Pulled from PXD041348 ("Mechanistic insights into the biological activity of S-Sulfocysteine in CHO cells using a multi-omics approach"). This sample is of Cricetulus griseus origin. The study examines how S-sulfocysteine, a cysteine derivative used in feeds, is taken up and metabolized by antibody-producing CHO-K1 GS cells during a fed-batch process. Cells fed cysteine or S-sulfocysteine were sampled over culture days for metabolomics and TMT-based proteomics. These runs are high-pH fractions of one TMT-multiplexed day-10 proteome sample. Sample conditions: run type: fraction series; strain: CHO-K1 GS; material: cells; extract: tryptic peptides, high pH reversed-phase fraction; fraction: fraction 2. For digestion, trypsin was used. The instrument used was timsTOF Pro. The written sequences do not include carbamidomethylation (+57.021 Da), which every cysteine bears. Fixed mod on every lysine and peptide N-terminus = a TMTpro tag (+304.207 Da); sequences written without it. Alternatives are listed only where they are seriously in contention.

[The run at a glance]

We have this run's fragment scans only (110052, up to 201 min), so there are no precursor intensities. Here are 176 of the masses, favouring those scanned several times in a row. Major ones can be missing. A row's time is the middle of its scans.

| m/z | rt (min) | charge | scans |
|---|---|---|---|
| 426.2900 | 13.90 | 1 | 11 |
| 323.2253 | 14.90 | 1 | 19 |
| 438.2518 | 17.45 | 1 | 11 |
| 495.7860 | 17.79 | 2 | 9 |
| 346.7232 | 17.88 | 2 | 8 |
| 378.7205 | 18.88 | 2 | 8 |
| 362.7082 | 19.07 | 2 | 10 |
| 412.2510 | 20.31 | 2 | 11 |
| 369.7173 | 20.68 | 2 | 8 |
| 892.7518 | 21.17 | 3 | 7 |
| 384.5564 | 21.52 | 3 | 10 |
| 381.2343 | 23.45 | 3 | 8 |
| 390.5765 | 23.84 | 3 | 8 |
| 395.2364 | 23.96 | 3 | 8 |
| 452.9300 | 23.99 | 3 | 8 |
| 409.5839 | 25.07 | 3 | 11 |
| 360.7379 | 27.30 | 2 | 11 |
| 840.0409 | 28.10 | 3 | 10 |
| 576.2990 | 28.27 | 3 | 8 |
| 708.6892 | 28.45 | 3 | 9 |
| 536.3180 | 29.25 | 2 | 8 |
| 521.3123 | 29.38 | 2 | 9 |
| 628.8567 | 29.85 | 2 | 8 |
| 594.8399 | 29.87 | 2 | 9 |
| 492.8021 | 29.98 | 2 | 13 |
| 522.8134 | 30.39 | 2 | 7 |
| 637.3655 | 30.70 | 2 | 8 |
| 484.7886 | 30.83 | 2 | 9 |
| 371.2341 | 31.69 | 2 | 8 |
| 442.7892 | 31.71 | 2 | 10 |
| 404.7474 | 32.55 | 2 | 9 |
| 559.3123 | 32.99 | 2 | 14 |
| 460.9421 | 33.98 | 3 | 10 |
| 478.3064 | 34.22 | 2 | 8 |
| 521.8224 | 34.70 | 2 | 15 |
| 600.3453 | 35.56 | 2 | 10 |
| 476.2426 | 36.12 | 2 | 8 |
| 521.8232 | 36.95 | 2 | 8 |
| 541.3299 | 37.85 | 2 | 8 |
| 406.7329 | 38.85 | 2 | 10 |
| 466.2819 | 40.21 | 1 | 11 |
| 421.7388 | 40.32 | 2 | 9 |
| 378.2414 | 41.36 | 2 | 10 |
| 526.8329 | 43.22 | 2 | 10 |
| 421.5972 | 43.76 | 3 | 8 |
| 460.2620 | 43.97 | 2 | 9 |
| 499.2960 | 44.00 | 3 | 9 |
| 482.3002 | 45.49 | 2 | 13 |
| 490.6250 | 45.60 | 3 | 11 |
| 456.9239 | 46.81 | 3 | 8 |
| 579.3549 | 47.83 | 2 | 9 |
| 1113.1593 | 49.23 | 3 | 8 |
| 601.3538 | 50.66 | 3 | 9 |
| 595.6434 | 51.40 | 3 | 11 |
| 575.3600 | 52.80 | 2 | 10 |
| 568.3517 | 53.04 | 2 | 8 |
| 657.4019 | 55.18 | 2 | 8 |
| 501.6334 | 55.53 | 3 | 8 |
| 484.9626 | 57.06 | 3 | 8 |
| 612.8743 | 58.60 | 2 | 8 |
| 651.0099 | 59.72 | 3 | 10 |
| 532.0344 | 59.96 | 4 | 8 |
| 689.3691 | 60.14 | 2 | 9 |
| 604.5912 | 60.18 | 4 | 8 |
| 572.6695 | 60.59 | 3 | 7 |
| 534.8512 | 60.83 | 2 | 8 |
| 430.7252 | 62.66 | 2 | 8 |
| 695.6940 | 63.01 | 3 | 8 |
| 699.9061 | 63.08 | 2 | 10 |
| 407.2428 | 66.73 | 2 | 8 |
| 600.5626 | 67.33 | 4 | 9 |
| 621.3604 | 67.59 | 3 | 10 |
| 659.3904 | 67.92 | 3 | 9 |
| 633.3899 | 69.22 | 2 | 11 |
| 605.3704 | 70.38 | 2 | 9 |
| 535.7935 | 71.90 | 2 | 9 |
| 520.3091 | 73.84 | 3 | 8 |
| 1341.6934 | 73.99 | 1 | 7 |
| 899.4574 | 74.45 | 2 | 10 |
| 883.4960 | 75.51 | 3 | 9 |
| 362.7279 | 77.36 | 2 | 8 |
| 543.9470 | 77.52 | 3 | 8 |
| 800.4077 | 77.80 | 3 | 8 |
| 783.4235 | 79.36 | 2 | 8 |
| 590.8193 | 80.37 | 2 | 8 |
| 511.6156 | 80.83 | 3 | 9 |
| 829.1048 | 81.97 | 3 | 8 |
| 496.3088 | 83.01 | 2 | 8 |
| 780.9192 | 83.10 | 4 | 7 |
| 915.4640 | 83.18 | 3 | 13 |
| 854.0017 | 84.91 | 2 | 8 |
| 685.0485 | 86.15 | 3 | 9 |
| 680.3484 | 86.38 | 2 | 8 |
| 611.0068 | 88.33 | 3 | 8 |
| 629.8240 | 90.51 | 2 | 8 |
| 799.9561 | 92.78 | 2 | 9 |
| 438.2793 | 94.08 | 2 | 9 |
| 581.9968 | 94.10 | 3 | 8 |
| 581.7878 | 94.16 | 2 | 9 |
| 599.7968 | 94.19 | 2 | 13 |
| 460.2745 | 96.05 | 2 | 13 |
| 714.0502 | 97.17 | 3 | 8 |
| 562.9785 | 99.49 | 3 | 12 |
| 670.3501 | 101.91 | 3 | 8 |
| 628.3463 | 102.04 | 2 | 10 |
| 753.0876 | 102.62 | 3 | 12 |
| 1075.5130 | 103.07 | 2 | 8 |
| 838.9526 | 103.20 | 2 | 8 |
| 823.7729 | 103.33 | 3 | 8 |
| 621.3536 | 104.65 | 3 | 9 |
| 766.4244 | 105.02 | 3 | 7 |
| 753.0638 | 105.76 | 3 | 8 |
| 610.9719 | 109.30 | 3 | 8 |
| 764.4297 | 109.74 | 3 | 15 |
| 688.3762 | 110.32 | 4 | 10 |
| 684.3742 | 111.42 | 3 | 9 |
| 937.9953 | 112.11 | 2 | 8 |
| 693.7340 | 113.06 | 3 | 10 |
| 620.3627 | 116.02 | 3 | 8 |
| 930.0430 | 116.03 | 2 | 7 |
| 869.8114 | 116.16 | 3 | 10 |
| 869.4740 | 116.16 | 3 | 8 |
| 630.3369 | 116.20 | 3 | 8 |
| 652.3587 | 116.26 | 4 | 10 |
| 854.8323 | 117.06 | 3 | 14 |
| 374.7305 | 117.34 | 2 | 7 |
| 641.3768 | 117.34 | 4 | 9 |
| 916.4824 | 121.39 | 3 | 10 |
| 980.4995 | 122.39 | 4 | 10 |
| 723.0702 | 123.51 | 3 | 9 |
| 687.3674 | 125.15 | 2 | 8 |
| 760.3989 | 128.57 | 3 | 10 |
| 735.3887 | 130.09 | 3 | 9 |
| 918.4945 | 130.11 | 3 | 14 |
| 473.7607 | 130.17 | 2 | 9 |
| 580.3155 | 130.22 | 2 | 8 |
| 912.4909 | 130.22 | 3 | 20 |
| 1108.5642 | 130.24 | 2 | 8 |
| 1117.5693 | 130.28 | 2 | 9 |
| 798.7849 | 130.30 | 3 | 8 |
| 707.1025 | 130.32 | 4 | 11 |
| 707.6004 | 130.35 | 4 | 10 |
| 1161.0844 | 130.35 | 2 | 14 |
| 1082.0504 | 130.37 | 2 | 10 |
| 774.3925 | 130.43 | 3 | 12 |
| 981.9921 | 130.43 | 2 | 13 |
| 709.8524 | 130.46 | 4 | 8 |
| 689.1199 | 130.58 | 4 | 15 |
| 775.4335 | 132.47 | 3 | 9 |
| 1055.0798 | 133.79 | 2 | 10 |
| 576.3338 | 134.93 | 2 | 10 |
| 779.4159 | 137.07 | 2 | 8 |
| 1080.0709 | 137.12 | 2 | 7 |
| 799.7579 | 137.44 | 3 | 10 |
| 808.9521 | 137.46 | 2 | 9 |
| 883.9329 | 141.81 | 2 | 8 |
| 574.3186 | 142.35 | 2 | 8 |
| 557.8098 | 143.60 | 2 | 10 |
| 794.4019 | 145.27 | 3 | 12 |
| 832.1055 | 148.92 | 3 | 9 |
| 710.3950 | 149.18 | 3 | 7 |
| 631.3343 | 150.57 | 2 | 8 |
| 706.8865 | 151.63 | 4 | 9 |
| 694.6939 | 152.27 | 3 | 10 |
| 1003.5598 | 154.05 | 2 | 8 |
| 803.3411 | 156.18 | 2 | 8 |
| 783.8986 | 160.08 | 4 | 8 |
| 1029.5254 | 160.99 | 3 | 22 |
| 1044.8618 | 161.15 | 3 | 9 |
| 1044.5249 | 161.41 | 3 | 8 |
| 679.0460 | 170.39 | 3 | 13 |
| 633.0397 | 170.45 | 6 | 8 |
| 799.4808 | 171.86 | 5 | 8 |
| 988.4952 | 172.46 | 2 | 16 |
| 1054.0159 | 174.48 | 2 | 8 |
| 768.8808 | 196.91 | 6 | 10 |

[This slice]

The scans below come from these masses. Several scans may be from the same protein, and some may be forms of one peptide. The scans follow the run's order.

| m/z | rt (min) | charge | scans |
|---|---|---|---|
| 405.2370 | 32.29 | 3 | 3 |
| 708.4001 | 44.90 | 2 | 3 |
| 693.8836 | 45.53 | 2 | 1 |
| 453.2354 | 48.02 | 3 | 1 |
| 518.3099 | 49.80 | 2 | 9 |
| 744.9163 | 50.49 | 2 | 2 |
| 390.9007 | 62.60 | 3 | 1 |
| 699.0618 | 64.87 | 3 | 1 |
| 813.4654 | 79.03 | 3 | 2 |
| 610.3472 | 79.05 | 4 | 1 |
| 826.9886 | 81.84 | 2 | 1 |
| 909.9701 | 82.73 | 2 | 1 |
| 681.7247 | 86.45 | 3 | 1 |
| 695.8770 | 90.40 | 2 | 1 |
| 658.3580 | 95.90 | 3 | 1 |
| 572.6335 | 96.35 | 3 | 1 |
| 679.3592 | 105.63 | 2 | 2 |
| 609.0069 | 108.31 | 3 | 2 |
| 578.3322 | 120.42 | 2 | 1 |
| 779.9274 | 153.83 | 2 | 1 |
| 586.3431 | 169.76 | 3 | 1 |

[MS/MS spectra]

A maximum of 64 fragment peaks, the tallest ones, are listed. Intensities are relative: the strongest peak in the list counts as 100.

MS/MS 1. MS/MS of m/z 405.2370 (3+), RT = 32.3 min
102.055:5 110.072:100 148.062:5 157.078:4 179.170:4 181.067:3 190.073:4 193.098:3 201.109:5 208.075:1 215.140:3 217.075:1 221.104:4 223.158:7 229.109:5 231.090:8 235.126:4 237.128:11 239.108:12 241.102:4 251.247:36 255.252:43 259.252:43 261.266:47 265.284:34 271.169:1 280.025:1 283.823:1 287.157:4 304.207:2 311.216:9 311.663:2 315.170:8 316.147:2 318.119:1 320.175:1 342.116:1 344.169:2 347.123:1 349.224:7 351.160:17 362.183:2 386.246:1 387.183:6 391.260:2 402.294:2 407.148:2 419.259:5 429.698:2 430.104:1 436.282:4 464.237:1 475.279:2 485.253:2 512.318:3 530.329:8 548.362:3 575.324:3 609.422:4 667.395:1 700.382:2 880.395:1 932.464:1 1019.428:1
First choice: not identified

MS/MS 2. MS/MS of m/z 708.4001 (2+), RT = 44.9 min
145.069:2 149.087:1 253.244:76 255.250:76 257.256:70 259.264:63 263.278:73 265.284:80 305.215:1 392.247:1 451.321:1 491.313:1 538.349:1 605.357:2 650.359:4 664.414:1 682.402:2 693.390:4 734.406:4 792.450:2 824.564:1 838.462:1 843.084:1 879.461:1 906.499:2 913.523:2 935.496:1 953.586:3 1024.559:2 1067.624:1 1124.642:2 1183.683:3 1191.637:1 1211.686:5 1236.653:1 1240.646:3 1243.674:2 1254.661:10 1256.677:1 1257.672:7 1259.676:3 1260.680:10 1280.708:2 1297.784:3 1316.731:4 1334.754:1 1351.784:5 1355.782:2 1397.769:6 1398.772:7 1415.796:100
First choice: SVNEGSSK
Estimated probability: 90%
Other possibilities: none
Matched peaks: 1415.796 p | 734.406 b4 | 605.357 b3 | 682.402 y4 | 1024.559 y7 | 451.321 y1 | 392.247 b1 | 491.313 b2 | 305.215 cleaved tag | 538.349 y2

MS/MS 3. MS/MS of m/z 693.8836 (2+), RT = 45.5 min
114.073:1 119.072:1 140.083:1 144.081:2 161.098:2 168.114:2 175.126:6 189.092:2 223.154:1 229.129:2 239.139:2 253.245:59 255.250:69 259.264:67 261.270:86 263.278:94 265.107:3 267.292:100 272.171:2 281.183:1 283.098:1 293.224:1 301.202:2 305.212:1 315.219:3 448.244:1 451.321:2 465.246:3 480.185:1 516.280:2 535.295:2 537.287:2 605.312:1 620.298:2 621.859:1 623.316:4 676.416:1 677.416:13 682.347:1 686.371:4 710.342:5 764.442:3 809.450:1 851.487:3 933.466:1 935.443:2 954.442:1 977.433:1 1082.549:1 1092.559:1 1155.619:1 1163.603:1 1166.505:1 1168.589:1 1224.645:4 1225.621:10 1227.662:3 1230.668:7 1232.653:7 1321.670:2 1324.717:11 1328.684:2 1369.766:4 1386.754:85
First choice: CASSPEK
Estimated probability: 70%
Other possibilities: none
Matched peaks: 1386.754 p | 677.416 y3 | 710.342 b4 | 623.316 b3 | 764.442 y4 | 851.487 y5 | 465.246 b1 | 451.321 y1

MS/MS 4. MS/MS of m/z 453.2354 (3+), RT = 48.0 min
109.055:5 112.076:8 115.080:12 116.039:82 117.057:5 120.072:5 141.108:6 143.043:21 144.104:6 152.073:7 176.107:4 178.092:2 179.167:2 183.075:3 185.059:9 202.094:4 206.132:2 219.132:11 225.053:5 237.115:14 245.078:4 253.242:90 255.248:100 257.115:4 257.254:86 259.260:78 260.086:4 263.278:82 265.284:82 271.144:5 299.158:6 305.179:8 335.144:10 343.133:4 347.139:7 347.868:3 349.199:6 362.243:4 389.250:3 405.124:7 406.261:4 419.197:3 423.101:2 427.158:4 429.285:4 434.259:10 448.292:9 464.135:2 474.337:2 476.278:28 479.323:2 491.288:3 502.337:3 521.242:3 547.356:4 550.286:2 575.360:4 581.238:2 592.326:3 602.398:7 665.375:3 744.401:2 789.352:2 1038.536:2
First choice: no peptide assigned

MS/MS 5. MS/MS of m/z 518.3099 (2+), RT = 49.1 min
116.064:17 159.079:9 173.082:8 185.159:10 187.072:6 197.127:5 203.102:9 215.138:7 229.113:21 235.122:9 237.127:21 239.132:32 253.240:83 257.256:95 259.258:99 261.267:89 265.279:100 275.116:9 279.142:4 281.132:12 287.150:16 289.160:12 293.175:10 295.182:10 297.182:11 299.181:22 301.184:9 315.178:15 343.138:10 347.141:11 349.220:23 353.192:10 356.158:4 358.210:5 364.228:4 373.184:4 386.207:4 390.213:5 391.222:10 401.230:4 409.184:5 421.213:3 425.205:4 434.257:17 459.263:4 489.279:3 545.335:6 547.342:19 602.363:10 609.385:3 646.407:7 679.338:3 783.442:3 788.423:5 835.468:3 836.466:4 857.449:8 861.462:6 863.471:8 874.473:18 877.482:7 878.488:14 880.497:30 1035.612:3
First choice: no peptide assigned

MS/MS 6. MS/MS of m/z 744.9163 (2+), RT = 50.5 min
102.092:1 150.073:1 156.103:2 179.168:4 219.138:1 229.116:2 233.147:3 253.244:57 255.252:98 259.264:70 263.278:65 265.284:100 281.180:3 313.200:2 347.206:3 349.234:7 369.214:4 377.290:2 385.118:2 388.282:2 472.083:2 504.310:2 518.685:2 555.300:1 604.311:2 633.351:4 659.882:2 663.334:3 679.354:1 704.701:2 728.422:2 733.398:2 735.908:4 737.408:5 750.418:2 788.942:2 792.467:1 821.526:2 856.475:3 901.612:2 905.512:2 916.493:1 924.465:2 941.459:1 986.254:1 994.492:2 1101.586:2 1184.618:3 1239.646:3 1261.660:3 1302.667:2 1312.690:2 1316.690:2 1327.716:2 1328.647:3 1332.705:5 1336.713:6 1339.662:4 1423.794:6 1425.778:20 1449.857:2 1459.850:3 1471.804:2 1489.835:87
First choice: AQEQYNK
Estimated probability: 35%
Other possibilities: none
Matched peaks: 633.351 b3 | 735.908 p-H2O(2+) | 856.475 y4 | 728.422 y3 | 504.310 b2 | 924.465 b5

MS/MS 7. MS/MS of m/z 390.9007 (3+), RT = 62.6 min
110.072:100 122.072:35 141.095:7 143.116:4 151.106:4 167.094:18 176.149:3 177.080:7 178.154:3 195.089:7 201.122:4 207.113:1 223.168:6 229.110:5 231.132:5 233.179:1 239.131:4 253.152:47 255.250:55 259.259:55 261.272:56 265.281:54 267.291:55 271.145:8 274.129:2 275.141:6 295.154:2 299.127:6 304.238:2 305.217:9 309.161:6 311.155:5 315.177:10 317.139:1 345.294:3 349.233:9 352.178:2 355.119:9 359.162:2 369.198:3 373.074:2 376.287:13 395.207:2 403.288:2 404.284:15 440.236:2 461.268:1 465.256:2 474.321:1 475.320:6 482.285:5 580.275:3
First choice: VAVDLGHR
Estimated probability: 90%
Other possibilities: none
Matched peaks: 110.072 imm(H) | 404.284 b1 | 376.287 a1 | 305.217 cleaved tag | 475.320 b2 | 482.285 y4 | 369.198 y3 | 580.275 y5-NH3 | 352.178 y3-NH3 | 295.154 y2-NH3 | 465.256 y4-NH3

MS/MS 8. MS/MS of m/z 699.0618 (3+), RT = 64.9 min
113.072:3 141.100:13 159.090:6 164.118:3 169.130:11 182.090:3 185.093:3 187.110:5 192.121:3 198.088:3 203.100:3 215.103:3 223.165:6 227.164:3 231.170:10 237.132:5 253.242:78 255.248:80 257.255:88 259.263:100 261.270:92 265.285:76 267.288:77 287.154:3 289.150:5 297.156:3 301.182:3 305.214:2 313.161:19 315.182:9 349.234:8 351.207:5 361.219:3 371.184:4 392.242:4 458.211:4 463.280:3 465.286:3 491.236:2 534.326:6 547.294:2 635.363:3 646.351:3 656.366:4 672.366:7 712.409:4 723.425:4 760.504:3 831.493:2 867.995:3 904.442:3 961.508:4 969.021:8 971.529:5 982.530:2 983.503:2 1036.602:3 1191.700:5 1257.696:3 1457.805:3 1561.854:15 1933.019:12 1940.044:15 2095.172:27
First choice: SAAPSADSKPVDVSR
Estimated probability: 40%
Other possibilities: none
Matched peaks: 2095.172 p | 1561.854 y12 | 672.366 y6 | 534.326 b3 | 1191.700 y8 | 712.409 b9(2+) | 392.242 b1 | 463.280 b2 | 361.219 y3 | 867.995 b12(2+) | 305.214 cleaved tag

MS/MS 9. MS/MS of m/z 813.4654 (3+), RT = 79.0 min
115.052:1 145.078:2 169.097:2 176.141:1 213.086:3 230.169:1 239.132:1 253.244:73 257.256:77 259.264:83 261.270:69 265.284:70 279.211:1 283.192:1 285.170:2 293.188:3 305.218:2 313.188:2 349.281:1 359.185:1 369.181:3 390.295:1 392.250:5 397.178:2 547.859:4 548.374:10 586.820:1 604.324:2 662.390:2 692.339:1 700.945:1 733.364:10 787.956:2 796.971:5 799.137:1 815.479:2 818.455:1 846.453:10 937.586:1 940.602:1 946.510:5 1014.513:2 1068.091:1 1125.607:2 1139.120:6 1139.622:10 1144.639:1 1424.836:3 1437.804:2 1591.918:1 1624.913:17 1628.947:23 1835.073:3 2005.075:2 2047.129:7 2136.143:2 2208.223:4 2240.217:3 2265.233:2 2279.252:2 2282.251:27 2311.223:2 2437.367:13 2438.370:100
First choice: SPDELPATGGDGGKPK
Estimated probability: 90%
Other possibilities: none
Matched peaks: 2438.370 p | 548.374 y2 | 846.453 b5 | 733.364 b4 | 2047.129 y15 | 392.250 b1 | 796.971 y11(2+) | 547.859 y5(2+) | 1835.073 y13 | 1424.836 y9 | 662.390 y8(2+) | 604.324 b3 | 787.956 y11-H2O(2+) | 818.455 a5

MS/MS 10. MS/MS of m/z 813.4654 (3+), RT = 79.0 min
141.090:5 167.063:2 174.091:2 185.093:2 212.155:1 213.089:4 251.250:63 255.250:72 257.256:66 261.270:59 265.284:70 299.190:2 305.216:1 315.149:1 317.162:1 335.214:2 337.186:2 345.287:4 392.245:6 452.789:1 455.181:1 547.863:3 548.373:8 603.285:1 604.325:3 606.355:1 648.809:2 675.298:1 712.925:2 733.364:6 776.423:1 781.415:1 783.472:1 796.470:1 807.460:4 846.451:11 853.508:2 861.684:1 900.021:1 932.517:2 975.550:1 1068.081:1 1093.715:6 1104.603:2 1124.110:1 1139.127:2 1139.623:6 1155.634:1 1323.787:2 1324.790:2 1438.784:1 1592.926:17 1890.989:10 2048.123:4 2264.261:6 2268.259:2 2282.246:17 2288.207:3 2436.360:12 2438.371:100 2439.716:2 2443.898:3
The same precursor as scan 9 and at about the same time. The peaks in common include that scan's b1, b3, b4, b5, y2 and y5(2+).
First choice: SPDELPATGGDGGKPK
Estimated probability: 90%
Other possibilities: none
Matched peaks: 2438.371 p | 1592.926 y11 | 846.451 b5 | 1890.989 b14 | 548.373 y2 | 733.364 b4 | 392.245 b1 | 807.460 p-H2O(3+) | 604.325 b3 | 547.863 y5(2+) | 1324.790 y8 iso1 | 1323.787 y8 | 853.508 y12(2+) | 712.925 y9(2+) | 975.550 y14(2+) | 305.216 cleaved tag

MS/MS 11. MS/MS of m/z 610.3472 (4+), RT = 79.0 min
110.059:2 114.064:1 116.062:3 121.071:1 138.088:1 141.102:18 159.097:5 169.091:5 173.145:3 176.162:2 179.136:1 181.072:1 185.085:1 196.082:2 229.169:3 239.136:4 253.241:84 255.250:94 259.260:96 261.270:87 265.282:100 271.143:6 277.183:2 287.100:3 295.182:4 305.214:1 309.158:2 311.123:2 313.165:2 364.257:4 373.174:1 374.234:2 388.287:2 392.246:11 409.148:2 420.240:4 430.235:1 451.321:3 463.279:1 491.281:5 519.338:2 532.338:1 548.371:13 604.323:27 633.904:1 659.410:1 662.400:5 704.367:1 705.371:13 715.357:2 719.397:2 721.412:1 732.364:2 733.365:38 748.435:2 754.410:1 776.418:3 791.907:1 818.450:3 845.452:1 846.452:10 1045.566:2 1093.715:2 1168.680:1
Same neutral mass as scan 9, at another charge and at about the same time. The peaks in common include scan 9's b1, b3, b4, b5, y2 and y8(2+).
First choice: SPDELPATGGDGGKPK
Estimated probability: 99%
Other possibilities: none
Matched peaks: 733.365 b4 | 604.323 b3 | 548.371 y2 | 705.371 a4 | 392.246 b1 | 846.452 b5 | 662.400 y8(2+) | 364.257 a1 | 451.321 y1 | 715.357 b4-H2O | 748.435 y10(2+) | 305.214 cleaved tag

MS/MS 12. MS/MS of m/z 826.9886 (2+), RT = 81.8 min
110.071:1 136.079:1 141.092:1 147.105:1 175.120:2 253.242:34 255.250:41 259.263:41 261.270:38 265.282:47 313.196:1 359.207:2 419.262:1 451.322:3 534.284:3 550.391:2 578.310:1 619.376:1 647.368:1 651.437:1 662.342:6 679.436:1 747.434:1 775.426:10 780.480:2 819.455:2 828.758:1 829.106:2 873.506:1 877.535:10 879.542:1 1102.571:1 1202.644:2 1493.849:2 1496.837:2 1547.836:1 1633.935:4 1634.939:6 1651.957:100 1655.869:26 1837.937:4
First choice: ESGPVVETVK
Estimated probability: 90%
Other possibilities: none
Matched peaks: 451.322 y1 | 1202.644 b9 | 550.391 y2 | 780.480 y4 | 873.506 b6 | 879.542 y5 | 578.310 b3 | 651.437 y3
Probable co-eluting peptide: NDQIPTEVK, charge 2, m/z 826.48; its peaks: 534.284 b2 | 662.342 b3 | 679.436 y3 | 775.426 b4 | 877.535 y5 | 1102.571 b7

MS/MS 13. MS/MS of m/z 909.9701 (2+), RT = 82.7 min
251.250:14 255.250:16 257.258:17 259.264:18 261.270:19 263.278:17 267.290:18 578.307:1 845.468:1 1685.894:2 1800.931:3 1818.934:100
First choice: ADAFTAEKNED
Estimated probability: 60%
Other possibilities: none
Matched peaks: 1818.934 p | 1685.894 b10

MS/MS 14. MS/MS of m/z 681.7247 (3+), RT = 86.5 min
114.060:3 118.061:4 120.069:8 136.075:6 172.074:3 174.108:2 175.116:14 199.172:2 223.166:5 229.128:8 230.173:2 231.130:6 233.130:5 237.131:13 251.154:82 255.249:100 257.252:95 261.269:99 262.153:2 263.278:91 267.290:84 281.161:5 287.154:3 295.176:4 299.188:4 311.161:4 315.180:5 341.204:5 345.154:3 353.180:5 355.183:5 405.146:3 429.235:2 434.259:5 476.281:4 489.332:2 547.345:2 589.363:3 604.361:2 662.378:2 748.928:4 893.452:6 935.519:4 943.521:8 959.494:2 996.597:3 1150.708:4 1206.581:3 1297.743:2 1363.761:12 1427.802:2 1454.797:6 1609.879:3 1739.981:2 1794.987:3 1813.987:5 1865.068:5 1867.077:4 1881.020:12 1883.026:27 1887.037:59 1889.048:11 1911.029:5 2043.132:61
First choice: EIGSSDKEILTSR
Estimated probability: 90%
Other possibilities: none
Matched peaks: 175.116 y1 | 893.452 b6 | 1454.797 b8 | 434.259 b1 | 1150.708 y7 | 476.281 y4 | 748.928 y11(2+) | 1609.879 y12 | 589.363 y5 | 262.153 y2 | 547.345 b2 | 604.361 b3

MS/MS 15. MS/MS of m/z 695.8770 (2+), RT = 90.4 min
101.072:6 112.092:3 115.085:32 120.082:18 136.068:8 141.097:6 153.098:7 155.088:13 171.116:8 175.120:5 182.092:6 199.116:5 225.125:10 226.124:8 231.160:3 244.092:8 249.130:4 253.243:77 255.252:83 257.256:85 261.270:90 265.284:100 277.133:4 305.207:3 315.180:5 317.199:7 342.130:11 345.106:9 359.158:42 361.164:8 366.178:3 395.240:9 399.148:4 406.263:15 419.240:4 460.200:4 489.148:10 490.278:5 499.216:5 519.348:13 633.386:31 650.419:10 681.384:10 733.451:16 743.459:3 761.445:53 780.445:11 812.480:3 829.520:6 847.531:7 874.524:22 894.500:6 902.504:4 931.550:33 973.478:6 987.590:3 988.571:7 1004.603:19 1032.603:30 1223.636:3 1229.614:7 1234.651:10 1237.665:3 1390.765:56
First choice: TLNQLGTPQD
Estimated probability: 99%
Other possibilities: none
Matched peaks: 761.445 b4 | 359.158 y3 | 931.550 b6 | 633.386 b3 | 1032.603 b7 | 874.524 b5 | 1004.603 a7 | 733.451 a4 | 406.263 b1 | 519.348 b2 | 342.130 y3-NH3 | 244.092 y2-H2O | 101.072 imm(Q) | 499.216 y5-H2O | 460.200 y4

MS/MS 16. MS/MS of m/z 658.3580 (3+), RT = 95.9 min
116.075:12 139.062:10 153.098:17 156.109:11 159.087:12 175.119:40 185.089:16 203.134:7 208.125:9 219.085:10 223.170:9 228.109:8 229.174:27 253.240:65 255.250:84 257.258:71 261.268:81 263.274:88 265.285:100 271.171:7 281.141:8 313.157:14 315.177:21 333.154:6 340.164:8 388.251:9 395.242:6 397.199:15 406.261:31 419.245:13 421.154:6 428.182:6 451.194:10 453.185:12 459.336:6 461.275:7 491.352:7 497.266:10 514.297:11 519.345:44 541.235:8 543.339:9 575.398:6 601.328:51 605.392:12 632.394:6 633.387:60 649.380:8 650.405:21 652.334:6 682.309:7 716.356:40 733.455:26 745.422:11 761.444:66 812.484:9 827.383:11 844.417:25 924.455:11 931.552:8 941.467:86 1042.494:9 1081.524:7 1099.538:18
Compared with scan 15, this peptide measures about 582.31 Da heavier. Shared peaks include that scan's b1, b2, b3, b4 and b6. Shifted by that mass: scan 15's y3 to 941.467 (y8 here).
First choice: TLNQLGTPQDSPELR
Estimated probability: 99%
Other possibilities: none
Matched peaks: 941.467 y8 | 761.444 b4 | 633.387 b3 | 601.328 y5 | 519.345 b2 | 716.356 y6 | 175.119 y1 | 406.261 b1 | 733.455 a4 | 844.417 y7 | 1099.538 y10 | 605.392 a3 | 514.297 y4 | 827.383 y7-NH3 | 497.266 y4-NH3 | 931.552 b6 | 1081.524 y10-H2O | 491.352 a2

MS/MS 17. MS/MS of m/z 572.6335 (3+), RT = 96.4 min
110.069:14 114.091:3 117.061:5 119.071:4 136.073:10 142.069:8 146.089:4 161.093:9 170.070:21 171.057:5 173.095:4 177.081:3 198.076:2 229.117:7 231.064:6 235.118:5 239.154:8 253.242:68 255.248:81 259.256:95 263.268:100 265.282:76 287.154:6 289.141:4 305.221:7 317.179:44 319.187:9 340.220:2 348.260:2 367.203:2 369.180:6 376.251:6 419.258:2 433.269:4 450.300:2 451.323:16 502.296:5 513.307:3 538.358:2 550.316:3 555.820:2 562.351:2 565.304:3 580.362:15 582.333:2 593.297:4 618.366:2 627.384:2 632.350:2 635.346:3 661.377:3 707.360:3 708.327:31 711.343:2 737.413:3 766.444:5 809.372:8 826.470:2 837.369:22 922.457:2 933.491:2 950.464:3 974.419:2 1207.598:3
First choice: AGCDEIWEK
Estimated probability: 90%
Other possibilities: none
Matched peaks: 708.327 b4 | 837.369 b5 | 451.323 y1 | 580.362 y2 | 809.372 a5 | 376.251 b1 | 766.444 y3 | 433.269 b2 | 593.297 b3 | 565.304 a3 | 950.464 b6 | 348.260 a1 | 922.457 a6 | 562.351 y2-H2O

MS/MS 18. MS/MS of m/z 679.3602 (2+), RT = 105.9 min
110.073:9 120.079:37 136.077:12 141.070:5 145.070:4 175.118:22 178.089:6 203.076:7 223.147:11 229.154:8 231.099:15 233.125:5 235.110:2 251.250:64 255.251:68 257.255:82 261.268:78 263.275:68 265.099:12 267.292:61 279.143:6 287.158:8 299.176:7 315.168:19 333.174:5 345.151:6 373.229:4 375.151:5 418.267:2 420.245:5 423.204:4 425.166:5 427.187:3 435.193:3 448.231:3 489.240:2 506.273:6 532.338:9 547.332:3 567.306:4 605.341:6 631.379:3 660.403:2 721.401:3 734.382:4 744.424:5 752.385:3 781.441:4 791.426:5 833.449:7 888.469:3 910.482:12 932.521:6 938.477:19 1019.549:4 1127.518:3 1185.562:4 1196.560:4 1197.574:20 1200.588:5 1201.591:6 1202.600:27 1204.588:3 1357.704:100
First choice: DFITEICR
Estimated probability: 90%
Other possibilities: none
Matched peaks: 1357.704 p | 120.079 imm(F) | 175.118 y1 | 938.477 y7 | 910.482 b5 | 420.245 b1 | 781.441 b4 | 567.306 b2 | 448.231 y3
Probable co-eluting peptide: INPDGSQSVVEVPYAR, charge 3, m/z 679.03; its peaks: 506.273 y4 | 532.338 b2 | 605.341 y5 | 734.382 y6 | 744.424 b4 | 833.449 y7 | 888.469 b6 | 932.521 y8 | 1019.549 y9

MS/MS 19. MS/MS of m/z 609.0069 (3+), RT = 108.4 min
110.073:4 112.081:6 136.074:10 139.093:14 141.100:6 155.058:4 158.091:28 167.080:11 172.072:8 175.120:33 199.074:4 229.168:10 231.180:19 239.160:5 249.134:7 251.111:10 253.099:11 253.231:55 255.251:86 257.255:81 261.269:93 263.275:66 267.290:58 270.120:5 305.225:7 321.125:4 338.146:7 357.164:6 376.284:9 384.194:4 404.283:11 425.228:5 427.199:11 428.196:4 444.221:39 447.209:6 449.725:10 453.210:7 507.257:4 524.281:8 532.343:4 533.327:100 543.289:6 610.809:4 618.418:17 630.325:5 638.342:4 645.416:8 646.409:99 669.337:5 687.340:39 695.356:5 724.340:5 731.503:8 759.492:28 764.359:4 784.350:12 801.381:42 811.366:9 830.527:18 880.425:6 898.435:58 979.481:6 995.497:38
First choice: VEILAPPNGSVPGDR
Estimated probability: 99%
Other possibilities: none
Matched peaks: 533.327 b2 | 646.409 b3 | 898.435 y9 | 801.381 y8 | 687.340 y7 | 444.221 y4 | 995.497 y10 | 175.120 y1 | 759.492 b4 | 158.091 y1-NH3 | 830.527 b5 | 618.418 a3 | 784.350 y8-NH3 | 427.199 y4-NH3 | 404.283 b1 | 449.725 y9(2+) | 376.284 a1 | 731.503 a4 | 172.072 internal NG | 453.210 internal PPNGS | 543.289 y5 | 880.425 y9-H2O | 630.325 y6 | 669.337 y7-H2O | 638.342 y13-NH3(2+)

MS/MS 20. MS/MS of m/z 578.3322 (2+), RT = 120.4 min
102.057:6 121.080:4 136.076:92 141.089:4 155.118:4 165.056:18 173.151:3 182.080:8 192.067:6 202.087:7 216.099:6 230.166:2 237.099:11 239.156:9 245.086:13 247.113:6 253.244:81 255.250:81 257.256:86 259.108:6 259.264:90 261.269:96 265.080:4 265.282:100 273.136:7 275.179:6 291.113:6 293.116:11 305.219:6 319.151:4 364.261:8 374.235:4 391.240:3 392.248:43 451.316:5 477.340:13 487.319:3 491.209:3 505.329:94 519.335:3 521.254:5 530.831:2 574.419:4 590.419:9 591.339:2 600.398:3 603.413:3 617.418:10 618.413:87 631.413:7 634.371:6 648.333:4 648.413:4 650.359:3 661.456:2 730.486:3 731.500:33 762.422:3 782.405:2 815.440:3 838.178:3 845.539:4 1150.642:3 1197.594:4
First choice: SIILNEY
Estimated probability: 90%
Other possibilities: SLILNEY, probability 5%
Leucine and isoleucine cannot be told apart here.
Matched peaks under the best match: 505.329 b2 | 136.076 imm(Y) | 618.413 b3 | 392.248 b1 | 731.500 b4 | 477.340 a2 | 293.116 y2-H2O | 590.419 a3 | 182.080 y1 | 845.539 b5 | 600.398 b3-H2O | 487.319 b2-H2O

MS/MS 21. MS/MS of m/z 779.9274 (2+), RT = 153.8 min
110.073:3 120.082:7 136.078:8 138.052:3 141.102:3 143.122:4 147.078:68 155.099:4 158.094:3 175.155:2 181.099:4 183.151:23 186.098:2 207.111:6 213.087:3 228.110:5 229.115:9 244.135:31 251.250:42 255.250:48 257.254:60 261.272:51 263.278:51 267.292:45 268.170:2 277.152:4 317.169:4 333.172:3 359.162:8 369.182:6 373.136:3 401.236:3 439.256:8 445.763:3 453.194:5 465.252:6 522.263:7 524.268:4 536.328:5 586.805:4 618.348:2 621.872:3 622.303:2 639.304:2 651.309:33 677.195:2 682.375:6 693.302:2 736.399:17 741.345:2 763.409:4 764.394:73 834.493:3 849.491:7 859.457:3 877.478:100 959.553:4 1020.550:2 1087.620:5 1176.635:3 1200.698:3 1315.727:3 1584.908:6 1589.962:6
First choice: CGELLPLIDPQ
Estimated probability: 99%
Other possibilities: none
Matched peaks: 877.478 b5 | 764.394 b4 | 147.078 y1 | 651.309 b3 | 736.399 a4 | 359.162 y3 | 439.256 internal PLID | 522.263 b2 | 465.252 b1 | 682.375 y6 | 1087.620 b7 | 859.457 b5-H2O | 1315.727 b9 | 1200.698 b8 | 1020.550 y9-NH3

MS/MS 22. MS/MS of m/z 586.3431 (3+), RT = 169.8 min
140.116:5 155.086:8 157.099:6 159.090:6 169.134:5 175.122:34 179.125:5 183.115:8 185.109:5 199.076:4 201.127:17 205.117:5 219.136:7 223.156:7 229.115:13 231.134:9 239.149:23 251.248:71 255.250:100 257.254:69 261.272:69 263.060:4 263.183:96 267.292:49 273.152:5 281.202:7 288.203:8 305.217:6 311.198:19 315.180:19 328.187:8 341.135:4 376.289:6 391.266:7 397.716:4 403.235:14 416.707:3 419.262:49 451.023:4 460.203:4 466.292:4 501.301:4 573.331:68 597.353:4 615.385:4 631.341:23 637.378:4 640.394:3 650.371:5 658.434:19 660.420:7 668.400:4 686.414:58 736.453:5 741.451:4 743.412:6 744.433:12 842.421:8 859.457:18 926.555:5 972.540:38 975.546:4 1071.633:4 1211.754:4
First choice: NPGLVLDIVEDLR
Estimated probability: 99%
Other possibilities: none
Matched peaks: 573.331 b3 | 686.414 b4 | 419.262 b1 | 972.540 y8 | 175.122 y1 | 631.341 y5 | 859.457 y7 | 403.235 y3 | 744.433 y6 | 842.421 y7-NH3 | 288.203 y2 | 328.187 internal VLD | 391.266 a1 | 305.217 cleaved tag | 668.400 b4-H2O

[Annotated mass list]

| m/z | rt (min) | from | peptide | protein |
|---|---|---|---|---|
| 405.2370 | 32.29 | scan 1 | no label | - |
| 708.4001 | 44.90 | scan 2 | SVNEGSSK | Clpx |
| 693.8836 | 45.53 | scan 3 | CASSPEK (uncertain) | AIMP1, if the peptide is right |
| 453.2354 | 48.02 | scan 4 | no label | - |
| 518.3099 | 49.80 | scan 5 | no label | - |
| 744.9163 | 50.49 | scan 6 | AQEQYNK (only a guess) | Diaph1, if the peptide is right |
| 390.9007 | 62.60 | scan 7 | VAVDLGHR | Polynucleotide phosphorylase 1 (A0A061IPL2) |
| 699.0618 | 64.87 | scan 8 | SAAPSADSKPVDVSR (only a guess) | AIMP1, if the peptide is right |
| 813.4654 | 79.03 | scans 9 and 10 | SPDELPATGGDGGKPK | Diaph1 |
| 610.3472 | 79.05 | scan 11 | SPDELPATGGDGGKPK | Diaph1 |
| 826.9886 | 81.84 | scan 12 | ESGPVVETVK | Polynucleotide phosphorylase 1 (A0A061IPL2) |
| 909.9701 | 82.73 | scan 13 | ADAFTAEKNED (uncertain) | Dhps, if the peptide is right |
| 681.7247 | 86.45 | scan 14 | EIGSSDKEILTSR | Polynucleotide phosphorylase 1 (A0A061IPL2) |
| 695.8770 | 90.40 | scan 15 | TLNQLGTPQD | Stx7 |
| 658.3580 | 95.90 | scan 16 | TLNQLGTPQDSPELR | Stx7 |
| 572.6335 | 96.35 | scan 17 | AGCDEIWEK | Polynucleotide phosphorylase 1 (A0A061IPL2) |
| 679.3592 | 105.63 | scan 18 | DFITEICR | Polynucleotide phosphorylase 1 (A0A061IPL2) |
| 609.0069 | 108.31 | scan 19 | VEILAPPNGSVPGDR | AIMP1 |
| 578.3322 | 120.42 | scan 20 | SIILNEY | Polynucleotide phosphorylase 1 (A0A061IPL2) |
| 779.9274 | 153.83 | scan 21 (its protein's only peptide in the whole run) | CGELLPLIDPQ | Sirt4 (rests on one peptide) |
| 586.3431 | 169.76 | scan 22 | NPGLVLDIVEDLR | Dhps |

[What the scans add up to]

- Scans 7, 12, 14, 17, 18 and 20: 6 peptides of Polynucleotide phosphorylase 1 (H671_1g2803, A0A061IPL2). These scans cover residues 53-60, 126-138, 356-362, 613-622, 673-680 and 795-803 of its 1527 residues.
- Scans 15 and 16: 2 peptides of Syntaxin-7 (Stx7, A0A061IGQ3). These scans cover residues 35-49 of its 261 residues.